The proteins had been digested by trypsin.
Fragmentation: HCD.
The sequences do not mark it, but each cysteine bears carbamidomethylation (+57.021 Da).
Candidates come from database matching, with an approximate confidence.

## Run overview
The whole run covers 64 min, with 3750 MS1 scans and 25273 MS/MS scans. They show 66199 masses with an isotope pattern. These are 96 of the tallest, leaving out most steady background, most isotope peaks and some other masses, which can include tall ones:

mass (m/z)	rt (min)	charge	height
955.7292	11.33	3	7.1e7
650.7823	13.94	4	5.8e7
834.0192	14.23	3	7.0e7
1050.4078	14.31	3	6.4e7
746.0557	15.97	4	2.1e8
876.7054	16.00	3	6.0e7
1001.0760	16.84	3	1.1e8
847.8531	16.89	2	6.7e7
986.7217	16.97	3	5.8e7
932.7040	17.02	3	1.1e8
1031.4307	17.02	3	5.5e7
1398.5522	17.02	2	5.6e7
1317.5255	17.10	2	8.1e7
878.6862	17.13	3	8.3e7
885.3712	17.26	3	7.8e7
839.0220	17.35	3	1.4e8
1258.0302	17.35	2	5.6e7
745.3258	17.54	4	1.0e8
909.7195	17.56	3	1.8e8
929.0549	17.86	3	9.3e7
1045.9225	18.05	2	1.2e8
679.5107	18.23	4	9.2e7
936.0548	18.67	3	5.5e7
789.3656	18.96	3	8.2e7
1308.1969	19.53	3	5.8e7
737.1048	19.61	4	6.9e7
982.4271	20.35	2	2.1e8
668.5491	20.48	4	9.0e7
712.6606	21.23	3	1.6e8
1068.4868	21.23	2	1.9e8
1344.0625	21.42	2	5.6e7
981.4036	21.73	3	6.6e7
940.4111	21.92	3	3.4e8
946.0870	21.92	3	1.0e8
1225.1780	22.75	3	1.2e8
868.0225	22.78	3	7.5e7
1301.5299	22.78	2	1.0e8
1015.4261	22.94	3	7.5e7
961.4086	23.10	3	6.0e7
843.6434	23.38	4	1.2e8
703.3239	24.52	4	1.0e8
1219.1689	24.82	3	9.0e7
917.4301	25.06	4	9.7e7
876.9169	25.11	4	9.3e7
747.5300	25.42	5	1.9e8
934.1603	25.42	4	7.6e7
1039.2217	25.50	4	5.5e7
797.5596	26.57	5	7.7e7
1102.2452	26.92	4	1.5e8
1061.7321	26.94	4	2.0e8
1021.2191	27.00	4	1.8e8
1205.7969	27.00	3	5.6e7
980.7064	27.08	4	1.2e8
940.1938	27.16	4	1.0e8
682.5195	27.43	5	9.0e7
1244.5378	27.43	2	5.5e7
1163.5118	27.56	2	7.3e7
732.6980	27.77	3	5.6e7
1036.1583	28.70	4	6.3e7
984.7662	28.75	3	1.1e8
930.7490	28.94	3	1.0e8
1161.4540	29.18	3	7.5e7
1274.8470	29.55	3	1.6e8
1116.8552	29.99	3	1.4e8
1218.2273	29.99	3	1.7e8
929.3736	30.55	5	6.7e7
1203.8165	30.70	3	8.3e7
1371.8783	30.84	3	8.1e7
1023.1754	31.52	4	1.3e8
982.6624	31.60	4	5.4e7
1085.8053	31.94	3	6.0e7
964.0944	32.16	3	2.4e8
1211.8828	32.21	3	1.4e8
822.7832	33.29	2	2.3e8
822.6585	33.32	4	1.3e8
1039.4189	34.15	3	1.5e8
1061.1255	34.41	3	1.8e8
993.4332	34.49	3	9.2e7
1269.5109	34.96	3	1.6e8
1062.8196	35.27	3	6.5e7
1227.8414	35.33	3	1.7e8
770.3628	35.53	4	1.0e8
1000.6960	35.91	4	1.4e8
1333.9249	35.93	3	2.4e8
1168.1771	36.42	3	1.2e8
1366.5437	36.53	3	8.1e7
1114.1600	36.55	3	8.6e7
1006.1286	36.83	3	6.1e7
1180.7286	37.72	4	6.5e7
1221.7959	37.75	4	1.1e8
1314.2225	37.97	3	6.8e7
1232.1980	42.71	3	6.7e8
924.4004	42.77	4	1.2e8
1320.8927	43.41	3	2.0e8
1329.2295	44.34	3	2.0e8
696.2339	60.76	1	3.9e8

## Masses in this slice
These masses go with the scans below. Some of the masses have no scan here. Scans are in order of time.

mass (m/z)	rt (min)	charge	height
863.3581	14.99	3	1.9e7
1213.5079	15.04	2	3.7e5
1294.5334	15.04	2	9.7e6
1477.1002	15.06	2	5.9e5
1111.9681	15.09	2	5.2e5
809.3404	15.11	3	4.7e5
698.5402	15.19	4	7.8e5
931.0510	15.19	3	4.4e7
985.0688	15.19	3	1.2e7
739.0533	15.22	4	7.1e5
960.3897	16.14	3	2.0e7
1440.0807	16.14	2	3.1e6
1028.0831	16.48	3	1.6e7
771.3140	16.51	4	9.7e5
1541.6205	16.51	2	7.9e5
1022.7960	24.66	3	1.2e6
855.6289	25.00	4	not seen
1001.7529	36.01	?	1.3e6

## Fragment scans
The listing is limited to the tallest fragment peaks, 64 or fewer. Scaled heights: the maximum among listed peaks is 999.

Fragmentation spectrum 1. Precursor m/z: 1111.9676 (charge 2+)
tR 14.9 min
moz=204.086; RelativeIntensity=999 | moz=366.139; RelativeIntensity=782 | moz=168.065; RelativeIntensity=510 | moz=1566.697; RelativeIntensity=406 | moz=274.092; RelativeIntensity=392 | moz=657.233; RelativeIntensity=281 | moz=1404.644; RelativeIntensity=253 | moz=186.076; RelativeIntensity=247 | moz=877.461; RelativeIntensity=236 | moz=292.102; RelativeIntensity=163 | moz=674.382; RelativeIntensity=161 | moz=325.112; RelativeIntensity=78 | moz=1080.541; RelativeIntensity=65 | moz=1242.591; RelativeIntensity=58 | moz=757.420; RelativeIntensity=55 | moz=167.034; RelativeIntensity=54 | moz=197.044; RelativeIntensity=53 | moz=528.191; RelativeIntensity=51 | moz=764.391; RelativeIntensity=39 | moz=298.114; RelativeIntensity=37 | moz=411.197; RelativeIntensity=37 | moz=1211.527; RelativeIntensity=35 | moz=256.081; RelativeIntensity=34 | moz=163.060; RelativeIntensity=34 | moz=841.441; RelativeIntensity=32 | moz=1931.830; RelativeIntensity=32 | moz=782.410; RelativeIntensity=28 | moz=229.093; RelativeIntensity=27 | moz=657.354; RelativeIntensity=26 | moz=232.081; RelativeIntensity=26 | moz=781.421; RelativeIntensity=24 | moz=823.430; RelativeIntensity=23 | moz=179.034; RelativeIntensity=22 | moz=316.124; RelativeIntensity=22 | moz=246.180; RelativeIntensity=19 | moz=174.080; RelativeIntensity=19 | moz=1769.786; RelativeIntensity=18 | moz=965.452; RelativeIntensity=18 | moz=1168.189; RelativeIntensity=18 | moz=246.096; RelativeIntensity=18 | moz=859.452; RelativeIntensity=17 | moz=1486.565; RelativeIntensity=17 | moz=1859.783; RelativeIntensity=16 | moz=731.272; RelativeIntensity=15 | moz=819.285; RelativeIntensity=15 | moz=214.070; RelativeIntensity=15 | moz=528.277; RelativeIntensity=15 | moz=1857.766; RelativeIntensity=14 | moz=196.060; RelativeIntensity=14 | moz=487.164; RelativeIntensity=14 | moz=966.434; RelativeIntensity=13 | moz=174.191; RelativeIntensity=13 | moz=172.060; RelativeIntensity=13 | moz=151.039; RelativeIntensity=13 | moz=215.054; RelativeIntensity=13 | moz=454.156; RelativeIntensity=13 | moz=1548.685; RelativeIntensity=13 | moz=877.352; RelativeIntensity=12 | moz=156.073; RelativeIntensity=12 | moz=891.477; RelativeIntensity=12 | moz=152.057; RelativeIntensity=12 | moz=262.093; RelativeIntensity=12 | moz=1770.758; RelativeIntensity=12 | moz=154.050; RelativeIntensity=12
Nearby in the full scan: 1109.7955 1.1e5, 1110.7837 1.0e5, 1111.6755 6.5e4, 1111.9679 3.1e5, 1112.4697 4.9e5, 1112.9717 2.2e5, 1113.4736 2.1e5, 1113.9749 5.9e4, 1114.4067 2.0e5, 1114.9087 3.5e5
Rank 1: GGN[Glycan:HexNAc3Hex4NeuAc1]LSVK [high, 90%]
Annotation: 168.065 (oxonium HexNAc-2H2O), 186.076 (oxonium HexNAc-H2O), 204.086 (oxonium HexNAc), 229.093 (b_3), 246.180 (y_2), 274.092 (oxonium NeuAc-H2O), 292.102 (oxonium NeuAc), 366.139 (oxonium HexHexNAc), 411.197 (b_5-H2O), 528.191 (oxonium Hex2HexNAc), 528.277 (b_6), 657.233 (oxonium HexHexNAcNeuAc), 674.382 (Y0), 877.461 (Y1), 1080.541 (Y2), 1242.591 (Y3), 1404.644 (Y4), 1566.697 (Y5)

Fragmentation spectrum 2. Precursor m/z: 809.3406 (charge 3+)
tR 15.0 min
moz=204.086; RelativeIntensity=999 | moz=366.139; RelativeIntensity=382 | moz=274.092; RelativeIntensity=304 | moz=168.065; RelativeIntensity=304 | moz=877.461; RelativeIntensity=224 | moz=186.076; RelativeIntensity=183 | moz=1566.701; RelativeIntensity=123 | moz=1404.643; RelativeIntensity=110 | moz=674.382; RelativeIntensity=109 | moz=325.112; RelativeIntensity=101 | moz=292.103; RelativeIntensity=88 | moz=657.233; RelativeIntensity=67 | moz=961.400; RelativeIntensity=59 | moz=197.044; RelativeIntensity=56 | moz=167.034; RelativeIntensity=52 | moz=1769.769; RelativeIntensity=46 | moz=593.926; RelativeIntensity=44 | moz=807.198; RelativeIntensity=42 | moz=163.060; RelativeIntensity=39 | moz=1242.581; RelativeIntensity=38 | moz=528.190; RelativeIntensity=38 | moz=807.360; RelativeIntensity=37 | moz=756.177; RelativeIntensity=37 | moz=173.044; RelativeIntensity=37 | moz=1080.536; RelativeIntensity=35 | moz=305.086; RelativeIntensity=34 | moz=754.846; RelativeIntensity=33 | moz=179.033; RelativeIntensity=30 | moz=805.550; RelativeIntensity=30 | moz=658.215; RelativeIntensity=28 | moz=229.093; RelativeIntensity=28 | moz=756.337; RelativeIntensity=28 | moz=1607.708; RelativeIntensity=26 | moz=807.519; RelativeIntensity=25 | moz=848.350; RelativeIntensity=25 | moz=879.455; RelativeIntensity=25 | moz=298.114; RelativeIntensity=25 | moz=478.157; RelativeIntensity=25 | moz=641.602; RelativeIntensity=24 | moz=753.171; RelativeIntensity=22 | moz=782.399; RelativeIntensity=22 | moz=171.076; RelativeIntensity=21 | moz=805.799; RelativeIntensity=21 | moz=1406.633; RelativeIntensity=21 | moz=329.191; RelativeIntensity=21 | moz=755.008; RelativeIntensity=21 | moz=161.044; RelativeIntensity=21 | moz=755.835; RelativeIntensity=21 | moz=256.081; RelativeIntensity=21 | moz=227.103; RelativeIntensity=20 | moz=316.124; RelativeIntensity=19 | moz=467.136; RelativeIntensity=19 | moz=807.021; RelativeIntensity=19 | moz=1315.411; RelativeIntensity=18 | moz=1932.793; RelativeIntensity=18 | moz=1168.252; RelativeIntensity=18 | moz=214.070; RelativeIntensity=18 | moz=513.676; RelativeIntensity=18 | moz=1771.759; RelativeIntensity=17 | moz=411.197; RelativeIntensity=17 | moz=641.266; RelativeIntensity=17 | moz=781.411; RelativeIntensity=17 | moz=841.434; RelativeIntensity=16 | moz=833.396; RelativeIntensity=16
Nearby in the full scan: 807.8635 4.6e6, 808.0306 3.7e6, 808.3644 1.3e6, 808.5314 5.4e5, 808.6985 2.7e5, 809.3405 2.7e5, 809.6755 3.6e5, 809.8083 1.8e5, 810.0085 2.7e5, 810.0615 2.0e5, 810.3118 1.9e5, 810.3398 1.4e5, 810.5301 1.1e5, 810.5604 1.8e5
Rank 1: none found

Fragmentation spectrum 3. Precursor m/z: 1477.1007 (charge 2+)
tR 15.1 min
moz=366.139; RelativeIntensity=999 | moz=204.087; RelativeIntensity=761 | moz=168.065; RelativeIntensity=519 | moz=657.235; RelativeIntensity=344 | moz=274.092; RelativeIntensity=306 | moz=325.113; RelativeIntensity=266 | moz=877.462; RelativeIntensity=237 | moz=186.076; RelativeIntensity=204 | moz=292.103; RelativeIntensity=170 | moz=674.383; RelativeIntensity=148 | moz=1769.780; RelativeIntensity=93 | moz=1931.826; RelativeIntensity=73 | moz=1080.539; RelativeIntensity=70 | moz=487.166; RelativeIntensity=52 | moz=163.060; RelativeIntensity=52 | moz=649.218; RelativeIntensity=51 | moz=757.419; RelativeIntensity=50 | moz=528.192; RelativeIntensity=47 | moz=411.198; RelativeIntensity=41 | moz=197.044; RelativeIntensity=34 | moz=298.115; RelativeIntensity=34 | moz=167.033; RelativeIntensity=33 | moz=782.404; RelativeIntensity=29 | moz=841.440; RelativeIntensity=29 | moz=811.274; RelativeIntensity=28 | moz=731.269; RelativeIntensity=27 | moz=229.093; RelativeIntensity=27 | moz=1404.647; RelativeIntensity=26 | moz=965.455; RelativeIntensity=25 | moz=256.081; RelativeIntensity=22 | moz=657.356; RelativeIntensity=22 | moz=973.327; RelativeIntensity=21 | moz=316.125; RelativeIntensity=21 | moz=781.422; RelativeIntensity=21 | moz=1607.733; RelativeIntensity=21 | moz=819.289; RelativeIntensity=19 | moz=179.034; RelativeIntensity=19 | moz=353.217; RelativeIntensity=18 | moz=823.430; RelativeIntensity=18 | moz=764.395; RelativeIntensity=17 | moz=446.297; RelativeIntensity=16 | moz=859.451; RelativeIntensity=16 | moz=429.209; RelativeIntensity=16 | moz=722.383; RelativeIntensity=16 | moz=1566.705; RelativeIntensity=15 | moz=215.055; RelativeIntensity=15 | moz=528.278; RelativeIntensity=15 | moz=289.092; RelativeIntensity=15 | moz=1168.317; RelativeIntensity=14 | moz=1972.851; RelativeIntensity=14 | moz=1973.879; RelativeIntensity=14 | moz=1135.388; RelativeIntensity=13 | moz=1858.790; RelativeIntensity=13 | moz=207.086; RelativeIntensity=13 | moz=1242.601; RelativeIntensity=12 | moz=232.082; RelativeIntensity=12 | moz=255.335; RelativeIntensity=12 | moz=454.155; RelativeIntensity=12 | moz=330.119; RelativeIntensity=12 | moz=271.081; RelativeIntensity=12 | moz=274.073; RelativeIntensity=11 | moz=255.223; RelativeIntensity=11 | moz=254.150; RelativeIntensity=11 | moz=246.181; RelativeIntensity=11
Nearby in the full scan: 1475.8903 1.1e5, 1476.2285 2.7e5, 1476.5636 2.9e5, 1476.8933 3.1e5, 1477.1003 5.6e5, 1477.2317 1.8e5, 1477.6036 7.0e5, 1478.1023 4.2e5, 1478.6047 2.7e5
Rank 1: GGN[Glycan:HexNAc5Hex6NeuAc1]LSVK [high, 90%]
Annotation: 168.065 (oxonium HexNAc-2H2O), 186.076 (oxonium HexNAc-H2O), 204.087 (oxonium HexNAc), 229.093 (b_3), 246.181 (y_2), 274.092 (oxonium NeuAc-H2O), 292.103 (oxonium NeuAc), 366.139 (oxonium HexHexNAc), 411.198 (b_5-H2O), 429.209 (b_5), 446.297 (y_4), 528.192 (oxonium Hex2HexNAc), 528.278 (b_6), 657.235 (oxonium HexHexNAcNeuAc), 674.383 (Y0), 877.462 (Y1), 1080.539 (Y2), 1242.601 (Y3), 1404.647 (Y4), 1566.705 (Y5)

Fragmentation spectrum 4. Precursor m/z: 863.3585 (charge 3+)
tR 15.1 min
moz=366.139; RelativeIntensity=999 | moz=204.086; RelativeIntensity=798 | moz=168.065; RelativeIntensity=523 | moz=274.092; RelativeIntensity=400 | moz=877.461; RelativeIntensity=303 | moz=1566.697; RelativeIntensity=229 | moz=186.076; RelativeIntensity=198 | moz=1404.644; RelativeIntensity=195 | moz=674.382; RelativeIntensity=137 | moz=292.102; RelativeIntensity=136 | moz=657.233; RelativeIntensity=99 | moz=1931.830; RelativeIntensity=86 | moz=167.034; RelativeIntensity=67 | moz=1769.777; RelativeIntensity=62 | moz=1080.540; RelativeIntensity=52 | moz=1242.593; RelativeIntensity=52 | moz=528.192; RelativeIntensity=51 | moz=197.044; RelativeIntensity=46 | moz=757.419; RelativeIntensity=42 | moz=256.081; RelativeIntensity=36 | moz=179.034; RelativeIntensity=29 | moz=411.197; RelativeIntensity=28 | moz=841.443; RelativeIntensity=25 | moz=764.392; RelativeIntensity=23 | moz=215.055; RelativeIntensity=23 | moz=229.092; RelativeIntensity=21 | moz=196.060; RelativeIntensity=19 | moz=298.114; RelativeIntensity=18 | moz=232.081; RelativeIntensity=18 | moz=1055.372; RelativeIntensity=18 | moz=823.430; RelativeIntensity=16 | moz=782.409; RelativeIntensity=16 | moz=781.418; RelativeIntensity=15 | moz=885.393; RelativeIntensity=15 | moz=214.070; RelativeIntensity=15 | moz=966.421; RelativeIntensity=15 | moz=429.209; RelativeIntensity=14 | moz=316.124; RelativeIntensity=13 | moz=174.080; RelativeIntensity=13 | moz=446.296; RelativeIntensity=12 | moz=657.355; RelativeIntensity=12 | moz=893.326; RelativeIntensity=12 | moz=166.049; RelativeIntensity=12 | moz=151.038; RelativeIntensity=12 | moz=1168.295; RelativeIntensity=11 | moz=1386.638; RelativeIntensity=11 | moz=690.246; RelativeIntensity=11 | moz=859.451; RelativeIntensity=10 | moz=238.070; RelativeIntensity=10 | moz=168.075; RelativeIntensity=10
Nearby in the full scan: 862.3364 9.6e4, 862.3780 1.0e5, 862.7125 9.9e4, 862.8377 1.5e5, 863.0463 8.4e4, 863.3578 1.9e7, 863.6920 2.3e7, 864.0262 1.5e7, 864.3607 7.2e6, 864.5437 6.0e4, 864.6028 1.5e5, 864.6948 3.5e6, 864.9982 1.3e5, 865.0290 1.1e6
Rank 1: GGN[Glycan:HexNAc4Hex5NeuAc1]LSVK [high, 90%]
Annotation: 168.065 (oxonium HexNAc-2H2O), 186.076 (oxonium HexNAc-H2O), 204.086 (oxonium HexNAc), 229.092 (b_3), 274.092 (oxonium NeuAc-H2O), 292.102 (oxonium NeuAc), 366.139 (oxonium HexHexNAc), 411.197 (b_5-H2O), 429.209 (b_5), 446.296 (y_4), 528.192 (oxonium Hex2HexNAc), 657.233 (oxonium HexHexNAcNeuAc), 674.382 (Y0), 877.461 (Y1), 1080.540 (Y2), 1242.593 (Y3), 1404.644 (Y4), 1566.697 (Y5)

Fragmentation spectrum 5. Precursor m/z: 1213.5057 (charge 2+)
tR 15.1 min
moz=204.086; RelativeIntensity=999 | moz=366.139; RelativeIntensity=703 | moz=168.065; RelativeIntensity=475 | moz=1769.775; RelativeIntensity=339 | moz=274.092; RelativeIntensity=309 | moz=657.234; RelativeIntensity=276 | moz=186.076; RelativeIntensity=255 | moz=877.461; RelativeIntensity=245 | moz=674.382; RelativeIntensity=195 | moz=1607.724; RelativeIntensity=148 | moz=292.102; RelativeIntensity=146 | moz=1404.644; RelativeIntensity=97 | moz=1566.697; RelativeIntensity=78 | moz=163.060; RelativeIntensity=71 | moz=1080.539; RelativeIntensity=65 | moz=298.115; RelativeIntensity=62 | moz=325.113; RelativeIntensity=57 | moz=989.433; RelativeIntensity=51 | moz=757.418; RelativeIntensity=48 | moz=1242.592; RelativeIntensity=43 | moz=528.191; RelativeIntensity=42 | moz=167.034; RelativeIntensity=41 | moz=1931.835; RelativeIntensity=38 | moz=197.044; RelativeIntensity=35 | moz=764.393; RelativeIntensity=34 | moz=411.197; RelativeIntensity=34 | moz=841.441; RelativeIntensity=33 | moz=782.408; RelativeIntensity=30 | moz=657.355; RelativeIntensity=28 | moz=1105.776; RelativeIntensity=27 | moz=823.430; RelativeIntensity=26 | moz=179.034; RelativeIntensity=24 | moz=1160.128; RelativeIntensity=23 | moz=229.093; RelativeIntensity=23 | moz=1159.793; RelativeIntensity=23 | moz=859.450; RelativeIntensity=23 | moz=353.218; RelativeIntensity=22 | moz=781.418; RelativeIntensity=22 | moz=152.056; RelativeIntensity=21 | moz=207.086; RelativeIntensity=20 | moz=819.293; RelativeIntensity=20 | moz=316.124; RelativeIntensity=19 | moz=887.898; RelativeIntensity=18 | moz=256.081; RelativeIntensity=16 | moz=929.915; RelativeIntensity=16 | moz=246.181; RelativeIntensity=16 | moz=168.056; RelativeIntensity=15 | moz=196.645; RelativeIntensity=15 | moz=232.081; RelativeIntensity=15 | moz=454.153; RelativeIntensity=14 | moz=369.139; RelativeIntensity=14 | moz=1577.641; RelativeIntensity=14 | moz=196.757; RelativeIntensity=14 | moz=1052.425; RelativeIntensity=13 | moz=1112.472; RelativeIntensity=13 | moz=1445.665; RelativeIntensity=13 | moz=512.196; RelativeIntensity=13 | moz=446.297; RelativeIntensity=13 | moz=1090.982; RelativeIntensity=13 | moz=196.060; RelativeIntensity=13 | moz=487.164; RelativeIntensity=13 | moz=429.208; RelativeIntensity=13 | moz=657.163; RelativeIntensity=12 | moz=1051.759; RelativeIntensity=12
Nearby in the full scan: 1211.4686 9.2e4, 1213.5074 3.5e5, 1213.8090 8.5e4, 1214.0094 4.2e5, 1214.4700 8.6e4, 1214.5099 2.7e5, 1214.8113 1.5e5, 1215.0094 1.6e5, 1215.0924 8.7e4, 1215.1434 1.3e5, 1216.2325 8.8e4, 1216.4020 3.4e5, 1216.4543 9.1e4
Rank 1: GGNLSVK carrying about 1752 Da of N-glycan of unsettled composition [high, 90%]
Annotation: 168.065 (oxonium HexNAc-2H2O), 186.076 (oxonium HexNAc-H2O), 204.086 (oxonium HexNAc), 229.093 (b_3), 246.181 (y_2), 274.092 (oxonium NeuAc-H2O), 292.102 (oxonium NeuAc), 366.139 (oxonium HexHexNAc), 411.197 (b_5-H2O), 429.208 (b_5), 446.297 (y_4), 528.191 (oxonium Hex2HexNAc), 657.234 (oxonium HexHexNAcNeuAc), 674.382 (Y0), 877.461 (Y1), 1080.539 (Y2), 1242.592 (Y3), 1404.644 (Y4), 1566.697 (Y5)

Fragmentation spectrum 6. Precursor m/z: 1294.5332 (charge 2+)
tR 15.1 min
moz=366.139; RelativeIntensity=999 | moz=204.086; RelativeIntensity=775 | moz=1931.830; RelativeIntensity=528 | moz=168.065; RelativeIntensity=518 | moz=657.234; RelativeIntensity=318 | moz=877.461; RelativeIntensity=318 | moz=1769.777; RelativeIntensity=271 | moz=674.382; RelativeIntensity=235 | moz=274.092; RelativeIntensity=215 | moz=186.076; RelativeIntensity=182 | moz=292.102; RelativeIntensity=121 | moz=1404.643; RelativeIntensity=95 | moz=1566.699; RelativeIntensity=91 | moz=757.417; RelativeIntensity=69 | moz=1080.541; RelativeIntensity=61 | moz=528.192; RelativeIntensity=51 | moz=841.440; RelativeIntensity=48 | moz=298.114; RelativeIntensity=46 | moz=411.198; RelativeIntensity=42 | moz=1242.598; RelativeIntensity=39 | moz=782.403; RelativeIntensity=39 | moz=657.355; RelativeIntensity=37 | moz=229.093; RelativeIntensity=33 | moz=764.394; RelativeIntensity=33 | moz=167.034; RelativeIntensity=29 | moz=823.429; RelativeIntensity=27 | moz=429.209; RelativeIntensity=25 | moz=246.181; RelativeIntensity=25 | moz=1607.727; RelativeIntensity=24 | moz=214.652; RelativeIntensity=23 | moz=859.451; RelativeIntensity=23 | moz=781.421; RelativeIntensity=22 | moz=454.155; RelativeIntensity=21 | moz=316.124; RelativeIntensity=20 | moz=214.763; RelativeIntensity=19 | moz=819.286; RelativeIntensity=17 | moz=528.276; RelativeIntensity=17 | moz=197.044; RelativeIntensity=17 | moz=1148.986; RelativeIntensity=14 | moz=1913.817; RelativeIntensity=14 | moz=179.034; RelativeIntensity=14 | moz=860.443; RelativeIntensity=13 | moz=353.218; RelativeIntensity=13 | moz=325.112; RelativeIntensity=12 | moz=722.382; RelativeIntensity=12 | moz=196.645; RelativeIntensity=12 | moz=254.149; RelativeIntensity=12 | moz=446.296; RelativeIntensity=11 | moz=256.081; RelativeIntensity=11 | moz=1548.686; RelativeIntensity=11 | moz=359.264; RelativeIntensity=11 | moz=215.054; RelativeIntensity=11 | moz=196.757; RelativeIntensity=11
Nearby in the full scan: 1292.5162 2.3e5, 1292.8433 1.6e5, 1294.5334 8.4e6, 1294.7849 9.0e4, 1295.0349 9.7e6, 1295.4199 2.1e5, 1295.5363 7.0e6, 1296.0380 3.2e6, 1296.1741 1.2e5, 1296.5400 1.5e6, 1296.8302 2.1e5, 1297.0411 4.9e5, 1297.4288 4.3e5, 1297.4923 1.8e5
Rank 1: GGN[Glycan:HexNAc4Hex5NeuAc1]LSVK [high, 90%]
Annotation: 168.065 (oxonium HexNAc-2H2O), 186.076 (oxonium HexNAc-H2O), 204.086 (oxonium HexNAc), 229.093 (b_3), 246.181 (y_2), 274.092 (oxonium NeuAc-H2O), 292.102 (oxonium NeuAc), 366.139 (oxonium HexHexNAc), 411.198 (b_5-H2O), 429.209 (b_5), 446.296 (y_4), 528.192 (oxonium Hex2HexNAc), 528.276 (b_6), 657.234 (oxonium HexHexNAcNeuAc), 674.382 (Y0), 877.461 (Y1), 1080.541 (Y2), 1242.598 (Y3), 1404.643 (Y4), 1566.699 (Y5)

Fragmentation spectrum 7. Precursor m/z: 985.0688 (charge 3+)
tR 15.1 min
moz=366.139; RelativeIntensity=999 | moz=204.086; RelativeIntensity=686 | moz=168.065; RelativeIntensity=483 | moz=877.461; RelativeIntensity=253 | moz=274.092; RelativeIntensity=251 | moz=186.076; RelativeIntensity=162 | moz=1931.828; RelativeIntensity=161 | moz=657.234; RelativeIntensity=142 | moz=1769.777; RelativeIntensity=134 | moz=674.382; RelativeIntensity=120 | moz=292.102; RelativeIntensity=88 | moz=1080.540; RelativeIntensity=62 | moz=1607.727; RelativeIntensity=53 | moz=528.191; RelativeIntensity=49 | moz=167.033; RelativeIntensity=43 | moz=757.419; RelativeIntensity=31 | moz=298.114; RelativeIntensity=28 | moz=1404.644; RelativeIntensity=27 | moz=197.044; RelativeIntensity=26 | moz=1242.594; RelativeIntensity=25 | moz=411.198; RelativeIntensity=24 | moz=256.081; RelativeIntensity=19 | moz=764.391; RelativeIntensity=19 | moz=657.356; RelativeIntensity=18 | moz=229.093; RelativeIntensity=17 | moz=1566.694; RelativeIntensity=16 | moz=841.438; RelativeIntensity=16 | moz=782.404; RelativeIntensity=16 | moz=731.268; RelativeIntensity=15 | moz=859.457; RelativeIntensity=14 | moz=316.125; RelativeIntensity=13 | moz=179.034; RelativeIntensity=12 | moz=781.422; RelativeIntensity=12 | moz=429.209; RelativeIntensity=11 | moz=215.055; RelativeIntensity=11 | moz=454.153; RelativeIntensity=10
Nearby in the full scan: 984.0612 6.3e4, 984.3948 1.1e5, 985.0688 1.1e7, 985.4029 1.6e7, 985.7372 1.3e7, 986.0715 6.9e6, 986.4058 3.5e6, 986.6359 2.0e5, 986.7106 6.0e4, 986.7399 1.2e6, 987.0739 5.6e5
Rank 1: GGN[Glycan:HexNAc5Hex6NeuAc1]LSVK [high, 90%]
Annotation: 168.065 (oxonium HexNAc-2H2O), 186.076 (oxonium HexNAc-H2O), 204.086 (oxonium HexNAc), 229.093 (b_3), 274.092 (oxonium NeuAc-H2O), 292.102 (oxonium NeuAc), 366.139 (oxonium HexHexNAc), 411.198 (b_5-H2O), 429.209 (b_5), 528.191 (oxonium Hex2HexNAc), 657.234 (oxonium HexHexNAcNeuAc), 674.382 (Y0), 877.461 (Y1), 1080.540 (Y2), 1242.594 (Y3), 1404.644 (Y4), 1566.694 (Y5)

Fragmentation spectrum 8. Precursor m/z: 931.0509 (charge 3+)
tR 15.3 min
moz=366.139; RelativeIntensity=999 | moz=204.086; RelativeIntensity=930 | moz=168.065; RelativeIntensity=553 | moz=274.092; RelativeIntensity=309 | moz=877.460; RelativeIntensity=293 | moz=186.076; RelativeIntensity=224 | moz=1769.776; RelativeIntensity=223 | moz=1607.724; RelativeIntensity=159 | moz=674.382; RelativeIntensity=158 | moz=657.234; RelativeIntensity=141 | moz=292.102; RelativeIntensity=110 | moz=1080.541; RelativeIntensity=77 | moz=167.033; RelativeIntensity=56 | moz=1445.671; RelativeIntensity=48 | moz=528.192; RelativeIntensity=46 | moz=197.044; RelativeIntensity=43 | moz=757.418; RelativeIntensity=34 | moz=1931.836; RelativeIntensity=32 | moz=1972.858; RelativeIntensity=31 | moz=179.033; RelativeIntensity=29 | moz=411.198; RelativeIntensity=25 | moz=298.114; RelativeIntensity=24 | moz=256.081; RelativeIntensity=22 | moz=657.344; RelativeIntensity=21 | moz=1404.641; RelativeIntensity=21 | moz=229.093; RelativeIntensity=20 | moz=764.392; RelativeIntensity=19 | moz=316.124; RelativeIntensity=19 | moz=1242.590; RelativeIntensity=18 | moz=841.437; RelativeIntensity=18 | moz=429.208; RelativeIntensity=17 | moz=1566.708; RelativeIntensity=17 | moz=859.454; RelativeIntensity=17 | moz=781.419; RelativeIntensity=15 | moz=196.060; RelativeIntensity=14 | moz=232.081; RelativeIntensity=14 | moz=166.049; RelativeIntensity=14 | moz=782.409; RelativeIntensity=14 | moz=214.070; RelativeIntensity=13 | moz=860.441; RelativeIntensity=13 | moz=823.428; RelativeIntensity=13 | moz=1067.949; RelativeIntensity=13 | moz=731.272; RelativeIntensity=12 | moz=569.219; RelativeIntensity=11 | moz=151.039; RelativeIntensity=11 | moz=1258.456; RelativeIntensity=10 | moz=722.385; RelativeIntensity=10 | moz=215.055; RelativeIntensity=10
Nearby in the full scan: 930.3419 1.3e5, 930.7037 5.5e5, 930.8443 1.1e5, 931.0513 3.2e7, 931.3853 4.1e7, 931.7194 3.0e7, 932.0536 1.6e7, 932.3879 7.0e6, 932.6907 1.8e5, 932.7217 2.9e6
Rank 1: GGN[Glycan:HexNAc5Hex5NeuAc1]LSVK [high, 90%]
Annotation: 168.065 (oxonium HexNAc-2H2O), 186.076 (oxonium HexNAc-H2O), 204.086 (oxonium HexNAc), 229.093 (b_3), 274.092 (oxonium NeuAc-H2O), 292.102 (oxonium NeuAc), 366.139 (oxonium HexHexNAc), 411.198 (b_5-H2O), 429.208 (b_5), 528.192 (oxonium Hex2HexNAc), 657.234 (oxonium HexHexNAcNeuAc), 674.382 (Y0), 877.460 (Y1), 1080.541 (Y2), 1242.590 (Y3), 1404.641 (Y4), 1566.708 (Y5)

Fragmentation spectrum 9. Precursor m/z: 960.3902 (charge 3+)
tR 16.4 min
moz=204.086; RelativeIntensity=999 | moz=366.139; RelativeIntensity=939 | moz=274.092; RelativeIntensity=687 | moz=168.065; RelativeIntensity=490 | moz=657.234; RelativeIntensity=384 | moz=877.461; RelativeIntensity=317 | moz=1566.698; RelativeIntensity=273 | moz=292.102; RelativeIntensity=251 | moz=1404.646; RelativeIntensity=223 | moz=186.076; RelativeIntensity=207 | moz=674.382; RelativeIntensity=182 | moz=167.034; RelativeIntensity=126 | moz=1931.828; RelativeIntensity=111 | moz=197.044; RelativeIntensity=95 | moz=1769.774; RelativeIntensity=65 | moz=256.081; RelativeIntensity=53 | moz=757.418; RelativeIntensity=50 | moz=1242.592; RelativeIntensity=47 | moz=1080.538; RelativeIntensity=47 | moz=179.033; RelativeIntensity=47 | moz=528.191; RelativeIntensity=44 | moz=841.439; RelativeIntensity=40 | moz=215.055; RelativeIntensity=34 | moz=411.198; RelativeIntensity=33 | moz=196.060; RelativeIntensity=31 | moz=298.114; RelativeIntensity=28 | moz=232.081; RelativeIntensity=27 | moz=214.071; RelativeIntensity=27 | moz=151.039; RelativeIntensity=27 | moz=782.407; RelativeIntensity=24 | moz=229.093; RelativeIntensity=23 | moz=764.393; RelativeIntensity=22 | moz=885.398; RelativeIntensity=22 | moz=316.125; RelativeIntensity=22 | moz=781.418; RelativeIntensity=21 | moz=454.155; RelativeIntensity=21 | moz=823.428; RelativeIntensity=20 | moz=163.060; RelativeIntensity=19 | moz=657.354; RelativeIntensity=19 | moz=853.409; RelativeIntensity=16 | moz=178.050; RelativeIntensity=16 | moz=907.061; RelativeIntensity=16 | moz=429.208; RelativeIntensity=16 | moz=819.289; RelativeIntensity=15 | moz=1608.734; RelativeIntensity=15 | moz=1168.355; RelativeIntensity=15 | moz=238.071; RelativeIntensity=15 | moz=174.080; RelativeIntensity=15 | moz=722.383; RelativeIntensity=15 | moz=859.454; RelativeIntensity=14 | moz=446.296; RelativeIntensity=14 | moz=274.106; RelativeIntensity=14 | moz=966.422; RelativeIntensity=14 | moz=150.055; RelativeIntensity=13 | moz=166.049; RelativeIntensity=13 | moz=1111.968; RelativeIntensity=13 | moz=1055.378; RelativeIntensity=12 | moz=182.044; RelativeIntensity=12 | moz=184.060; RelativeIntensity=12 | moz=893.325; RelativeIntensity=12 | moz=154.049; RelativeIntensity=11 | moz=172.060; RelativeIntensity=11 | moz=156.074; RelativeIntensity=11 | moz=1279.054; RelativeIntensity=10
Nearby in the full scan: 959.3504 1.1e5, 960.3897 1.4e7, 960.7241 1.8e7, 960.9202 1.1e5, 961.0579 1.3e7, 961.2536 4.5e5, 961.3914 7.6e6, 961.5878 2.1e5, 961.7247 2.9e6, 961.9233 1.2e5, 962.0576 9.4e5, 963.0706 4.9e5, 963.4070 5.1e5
Rank 1: GGN[Glycan:HexNAc4Hex5NeuAc2]LSVK [high, 90%]
Annotation: 168.065 (oxonium HexNAc-2H2O), 186.076 (oxonium HexNAc-H2O), 204.086 (oxonium HexNAc), 229.093 (b_3), 274.092 (oxonium NeuAc-H2O), 292.102 (oxonium NeuAc), 366.139 (oxonium HexHexNAc), 411.198 (b_5-H2O), 429.208 (b_5), 446.296 (y_4), 528.191 (oxonium Hex2HexNAc), 657.234 (oxonium HexHexNAcNeuAc), 674.382 (Y0), 877.461 (Y1), 1080.538 (Y2), 1242.592 (Y3), 1404.646 (Y4), 1566.698 (Y5)

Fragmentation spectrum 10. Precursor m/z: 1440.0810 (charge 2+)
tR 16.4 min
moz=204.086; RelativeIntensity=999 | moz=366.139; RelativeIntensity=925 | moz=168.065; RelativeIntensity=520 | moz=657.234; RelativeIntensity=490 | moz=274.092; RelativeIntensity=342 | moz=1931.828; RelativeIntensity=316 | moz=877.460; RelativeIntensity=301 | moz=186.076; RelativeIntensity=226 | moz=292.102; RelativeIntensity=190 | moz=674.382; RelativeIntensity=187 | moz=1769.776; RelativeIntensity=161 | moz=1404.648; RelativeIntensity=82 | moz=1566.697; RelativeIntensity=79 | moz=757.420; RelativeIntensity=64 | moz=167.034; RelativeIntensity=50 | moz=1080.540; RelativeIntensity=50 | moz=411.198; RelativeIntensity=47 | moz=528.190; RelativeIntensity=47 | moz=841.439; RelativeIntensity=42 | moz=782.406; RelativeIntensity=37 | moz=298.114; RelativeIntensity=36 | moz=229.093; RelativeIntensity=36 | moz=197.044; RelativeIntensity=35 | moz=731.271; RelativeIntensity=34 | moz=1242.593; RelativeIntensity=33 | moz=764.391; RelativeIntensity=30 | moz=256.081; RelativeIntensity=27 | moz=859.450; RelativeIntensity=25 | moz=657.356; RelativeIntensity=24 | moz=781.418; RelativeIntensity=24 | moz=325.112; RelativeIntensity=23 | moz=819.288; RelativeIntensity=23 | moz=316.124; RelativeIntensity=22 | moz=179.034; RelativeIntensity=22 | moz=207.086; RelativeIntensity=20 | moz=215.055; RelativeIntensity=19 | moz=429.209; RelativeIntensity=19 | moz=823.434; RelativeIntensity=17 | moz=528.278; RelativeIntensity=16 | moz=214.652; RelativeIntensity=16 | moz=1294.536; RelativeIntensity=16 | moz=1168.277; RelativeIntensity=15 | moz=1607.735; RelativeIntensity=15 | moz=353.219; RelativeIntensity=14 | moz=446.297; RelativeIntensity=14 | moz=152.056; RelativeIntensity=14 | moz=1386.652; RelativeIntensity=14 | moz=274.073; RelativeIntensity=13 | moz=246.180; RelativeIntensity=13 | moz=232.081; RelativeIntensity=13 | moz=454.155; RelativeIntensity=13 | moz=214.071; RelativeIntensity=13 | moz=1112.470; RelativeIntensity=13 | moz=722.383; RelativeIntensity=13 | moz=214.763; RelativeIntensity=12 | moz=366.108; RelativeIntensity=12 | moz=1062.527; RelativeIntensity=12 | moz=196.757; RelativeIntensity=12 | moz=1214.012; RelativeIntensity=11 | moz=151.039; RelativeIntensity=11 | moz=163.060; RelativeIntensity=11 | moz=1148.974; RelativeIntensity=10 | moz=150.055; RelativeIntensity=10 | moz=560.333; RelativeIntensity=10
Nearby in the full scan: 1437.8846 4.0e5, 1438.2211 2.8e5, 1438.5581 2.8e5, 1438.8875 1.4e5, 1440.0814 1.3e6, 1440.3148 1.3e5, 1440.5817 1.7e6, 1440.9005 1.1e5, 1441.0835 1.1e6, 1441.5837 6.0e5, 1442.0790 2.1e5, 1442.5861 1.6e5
Rank 1: GGN[Glycan:HexNAc4Hex5NeuAc2]LSVK [high, 90%]
Annotation: 168.065 (oxonium HexNAc-2H2O), 186.076 (oxonium HexNAc-H2O), 204.086 (oxonium HexNAc), 229.093 (b_3), 246.180 (y_2), 274.092 (oxonium NeuAc-H2O), 292.102 (oxonium NeuAc), 366.139 (oxonium HexHexNAc), 411.198 (b_5-H2O), 429.209 (b_5), 446.297 (y_4), 528.190 (oxonium Hex2HexNAc), 528.278 (b_6), 657.234 (oxonium HexHexNAcNeuAc), 674.382 (Y0), 877.460 (Y1), 1080.540 (Y2), 1242.593 (Y3), 1404.648 (Y4), 1566.697 (Y5)

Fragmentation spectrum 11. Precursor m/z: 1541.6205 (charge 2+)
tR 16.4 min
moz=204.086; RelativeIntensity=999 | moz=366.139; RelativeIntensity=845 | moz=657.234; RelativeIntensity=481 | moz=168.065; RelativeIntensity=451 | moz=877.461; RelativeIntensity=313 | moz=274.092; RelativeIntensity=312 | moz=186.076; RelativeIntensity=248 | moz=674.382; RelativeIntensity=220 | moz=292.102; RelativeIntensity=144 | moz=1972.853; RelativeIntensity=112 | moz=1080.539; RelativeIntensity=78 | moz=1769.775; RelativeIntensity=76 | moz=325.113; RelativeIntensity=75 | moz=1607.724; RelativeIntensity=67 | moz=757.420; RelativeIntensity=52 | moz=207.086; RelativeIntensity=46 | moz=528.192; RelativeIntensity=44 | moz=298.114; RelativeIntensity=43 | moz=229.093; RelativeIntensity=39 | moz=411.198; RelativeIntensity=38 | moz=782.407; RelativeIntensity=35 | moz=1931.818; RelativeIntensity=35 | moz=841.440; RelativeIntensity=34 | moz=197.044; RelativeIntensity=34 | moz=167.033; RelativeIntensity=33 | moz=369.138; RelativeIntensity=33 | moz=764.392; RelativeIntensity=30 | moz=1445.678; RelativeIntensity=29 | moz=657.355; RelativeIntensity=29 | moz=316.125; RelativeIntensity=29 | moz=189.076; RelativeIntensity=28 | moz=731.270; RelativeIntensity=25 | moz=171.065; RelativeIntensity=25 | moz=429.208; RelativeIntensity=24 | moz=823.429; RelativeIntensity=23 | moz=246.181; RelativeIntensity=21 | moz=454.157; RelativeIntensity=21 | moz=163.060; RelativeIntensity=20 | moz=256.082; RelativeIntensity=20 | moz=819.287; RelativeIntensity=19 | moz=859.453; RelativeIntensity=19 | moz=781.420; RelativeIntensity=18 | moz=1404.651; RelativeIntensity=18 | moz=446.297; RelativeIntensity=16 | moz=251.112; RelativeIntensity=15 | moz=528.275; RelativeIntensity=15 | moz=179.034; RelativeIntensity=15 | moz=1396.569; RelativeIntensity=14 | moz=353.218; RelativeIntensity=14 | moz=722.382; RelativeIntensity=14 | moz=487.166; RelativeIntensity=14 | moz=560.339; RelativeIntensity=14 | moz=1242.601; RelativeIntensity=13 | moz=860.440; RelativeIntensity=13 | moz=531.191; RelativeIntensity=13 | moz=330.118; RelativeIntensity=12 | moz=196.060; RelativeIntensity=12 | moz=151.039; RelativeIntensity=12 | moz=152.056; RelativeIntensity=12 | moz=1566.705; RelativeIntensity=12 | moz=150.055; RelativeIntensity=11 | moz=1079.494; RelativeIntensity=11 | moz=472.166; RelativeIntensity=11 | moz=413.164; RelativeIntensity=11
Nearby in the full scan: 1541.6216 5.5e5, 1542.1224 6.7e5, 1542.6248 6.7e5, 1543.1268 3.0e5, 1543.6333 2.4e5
Rank 1: GGN[Glycan:HexNAc5Hex5NeuAc2]LSVK [high, 90%]
Annotation: 168.065 (oxonium HexNAc-2H2O), 186.076 (oxonium HexNAc-H2O), 204.086 (oxonium HexNAc), 229.093 (b_3), 246.181 (y_2), 274.092 (oxonium NeuAc-H2O), 292.102 (oxonium NeuAc), 366.139 (oxonium HexHexNAc), 411.198 (b_5-H2O), 429.208 (b_5), 446.297 (y_4), 528.192 (oxonium Hex2HexNAc), 528.275 (b_6), 560.339 (y_5), 657.234 (oxonium HexHexNAcNeuAc), 674.382 (Y0), 877.461 (Y1), 1080.539 (Y2), 1242.601 (Y3), 1404.651 (Y4), 1566.705 (Y5)

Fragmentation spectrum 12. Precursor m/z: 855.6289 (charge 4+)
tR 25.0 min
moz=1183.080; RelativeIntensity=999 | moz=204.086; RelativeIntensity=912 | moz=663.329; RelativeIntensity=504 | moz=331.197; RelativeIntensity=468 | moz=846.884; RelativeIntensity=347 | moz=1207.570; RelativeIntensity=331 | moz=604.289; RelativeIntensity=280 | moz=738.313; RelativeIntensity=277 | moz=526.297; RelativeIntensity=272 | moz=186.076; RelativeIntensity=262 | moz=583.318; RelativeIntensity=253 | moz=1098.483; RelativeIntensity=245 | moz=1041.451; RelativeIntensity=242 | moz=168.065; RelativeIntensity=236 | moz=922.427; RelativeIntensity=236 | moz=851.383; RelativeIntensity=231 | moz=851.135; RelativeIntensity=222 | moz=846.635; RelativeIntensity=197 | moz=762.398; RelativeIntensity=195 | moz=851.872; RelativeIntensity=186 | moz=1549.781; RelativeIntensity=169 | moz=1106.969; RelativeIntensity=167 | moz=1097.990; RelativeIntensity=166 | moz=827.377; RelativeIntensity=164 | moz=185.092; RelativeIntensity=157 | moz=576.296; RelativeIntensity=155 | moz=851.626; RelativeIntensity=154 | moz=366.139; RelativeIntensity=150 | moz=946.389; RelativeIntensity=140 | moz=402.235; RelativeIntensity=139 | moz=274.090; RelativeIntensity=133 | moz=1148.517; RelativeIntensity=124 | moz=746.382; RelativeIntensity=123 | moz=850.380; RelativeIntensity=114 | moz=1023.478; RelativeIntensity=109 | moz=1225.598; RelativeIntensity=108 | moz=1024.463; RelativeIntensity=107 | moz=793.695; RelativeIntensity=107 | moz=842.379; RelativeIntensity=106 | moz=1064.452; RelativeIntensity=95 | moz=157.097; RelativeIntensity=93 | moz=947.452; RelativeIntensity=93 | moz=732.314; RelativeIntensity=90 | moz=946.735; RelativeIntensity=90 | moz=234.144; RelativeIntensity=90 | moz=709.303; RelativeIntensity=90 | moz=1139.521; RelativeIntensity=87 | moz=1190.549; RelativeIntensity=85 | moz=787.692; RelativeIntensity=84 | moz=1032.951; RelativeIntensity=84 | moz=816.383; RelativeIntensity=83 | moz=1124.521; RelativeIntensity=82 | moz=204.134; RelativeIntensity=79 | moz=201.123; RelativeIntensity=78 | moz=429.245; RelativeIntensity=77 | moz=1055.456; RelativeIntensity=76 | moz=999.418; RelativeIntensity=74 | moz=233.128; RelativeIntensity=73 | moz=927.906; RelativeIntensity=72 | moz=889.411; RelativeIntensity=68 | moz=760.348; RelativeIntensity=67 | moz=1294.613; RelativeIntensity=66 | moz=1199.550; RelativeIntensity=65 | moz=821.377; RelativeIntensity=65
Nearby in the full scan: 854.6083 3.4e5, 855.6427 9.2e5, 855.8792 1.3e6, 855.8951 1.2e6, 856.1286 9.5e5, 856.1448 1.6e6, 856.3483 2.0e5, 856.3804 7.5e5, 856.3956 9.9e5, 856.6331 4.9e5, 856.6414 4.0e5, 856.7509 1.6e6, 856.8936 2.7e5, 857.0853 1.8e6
Rank 1: PSYGSGYQSHQGQQQSYNQSPYSNYGPPQGK [high, 90%]
Annotation: 157.097 (a_2), 185.092 (b_2), 204.134 (y_2), 429.245 (y_4), 526.297 (y_5), 583.318 (y_6), 604.289 (y_11++), 746.382 (y_7), 760.348 (y_14-NH3++), 850.380 (y_15++), 851.872 (b_16-H2O++), 947.452 (y_9), 999.418 (b_18++), 1064.452 (b_10), 1106.969 (b_20++), 1190.549 (y_11-NH3), 1207.570 (y_11), 1294.613 (y_12)
Probable second peptide in the scan: EVTSAHTAEETTGNNHSSLDLTTTCVSSSAPSK/4 at m/z 855.64, with 234.144 (y_2), 331.197 (y_3), 402.235 (y_4), 576.296 (y_6), 663.329 (y_7), 762.398 (y_8), 922.427 (y_9), 1023.478 (y_10), 1055.456 (b_10), 1124.521 (y_11)

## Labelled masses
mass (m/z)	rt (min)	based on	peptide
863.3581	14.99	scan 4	GGN[Glycan:HexNAc4Hex5NeuAc1]LSVK
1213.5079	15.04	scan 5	GGNLSVK carrying about 1752 Da of N-glycan of unsettled composition
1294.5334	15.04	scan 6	GGN[Glycan:HexNAc4Hex5NeuAc1]LSVK
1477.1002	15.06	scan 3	GGN[Glycan:HexNAc5Hex6NeuAc1]LSVK
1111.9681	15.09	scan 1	GGN[Glycan:HexNAc3Hex4NeuAc1]LSVK
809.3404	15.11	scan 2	unlabelled
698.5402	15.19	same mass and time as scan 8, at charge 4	GGN[Glycan:HexNAc5Hex5NeuAc1]LSVK
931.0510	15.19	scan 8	GGN[Glycan:HexNAc5Hex5NeuAc1]LSVK
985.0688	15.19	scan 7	GGN[Glycan:HexNAc5Hex6NeuAc1]LSVK
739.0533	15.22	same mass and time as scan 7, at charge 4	GGN[Glycan:HexNAc5Hex6NeuAc1]LSVK
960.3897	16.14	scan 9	GGN[Glycan:HexNAc4Hex5NeuAc2]LSVK
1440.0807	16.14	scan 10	GGN[Glycan:HexNAc4Hex5NeuAc2]LSVK
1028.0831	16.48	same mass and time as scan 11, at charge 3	GGN[Glycan:HexNAc5Hex5NeuAc2]LSVK
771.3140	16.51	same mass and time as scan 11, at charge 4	GGN[Glycan:HexNAc5Hex5NeuAc2]LSVK
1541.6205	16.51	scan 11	GGN[Glycan:HexNAc5Hex5NeuAc2]LSVK
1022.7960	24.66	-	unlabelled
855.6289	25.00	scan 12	PSYGSGYQSHQGQQQSYNQSPYSNYGPPQGK
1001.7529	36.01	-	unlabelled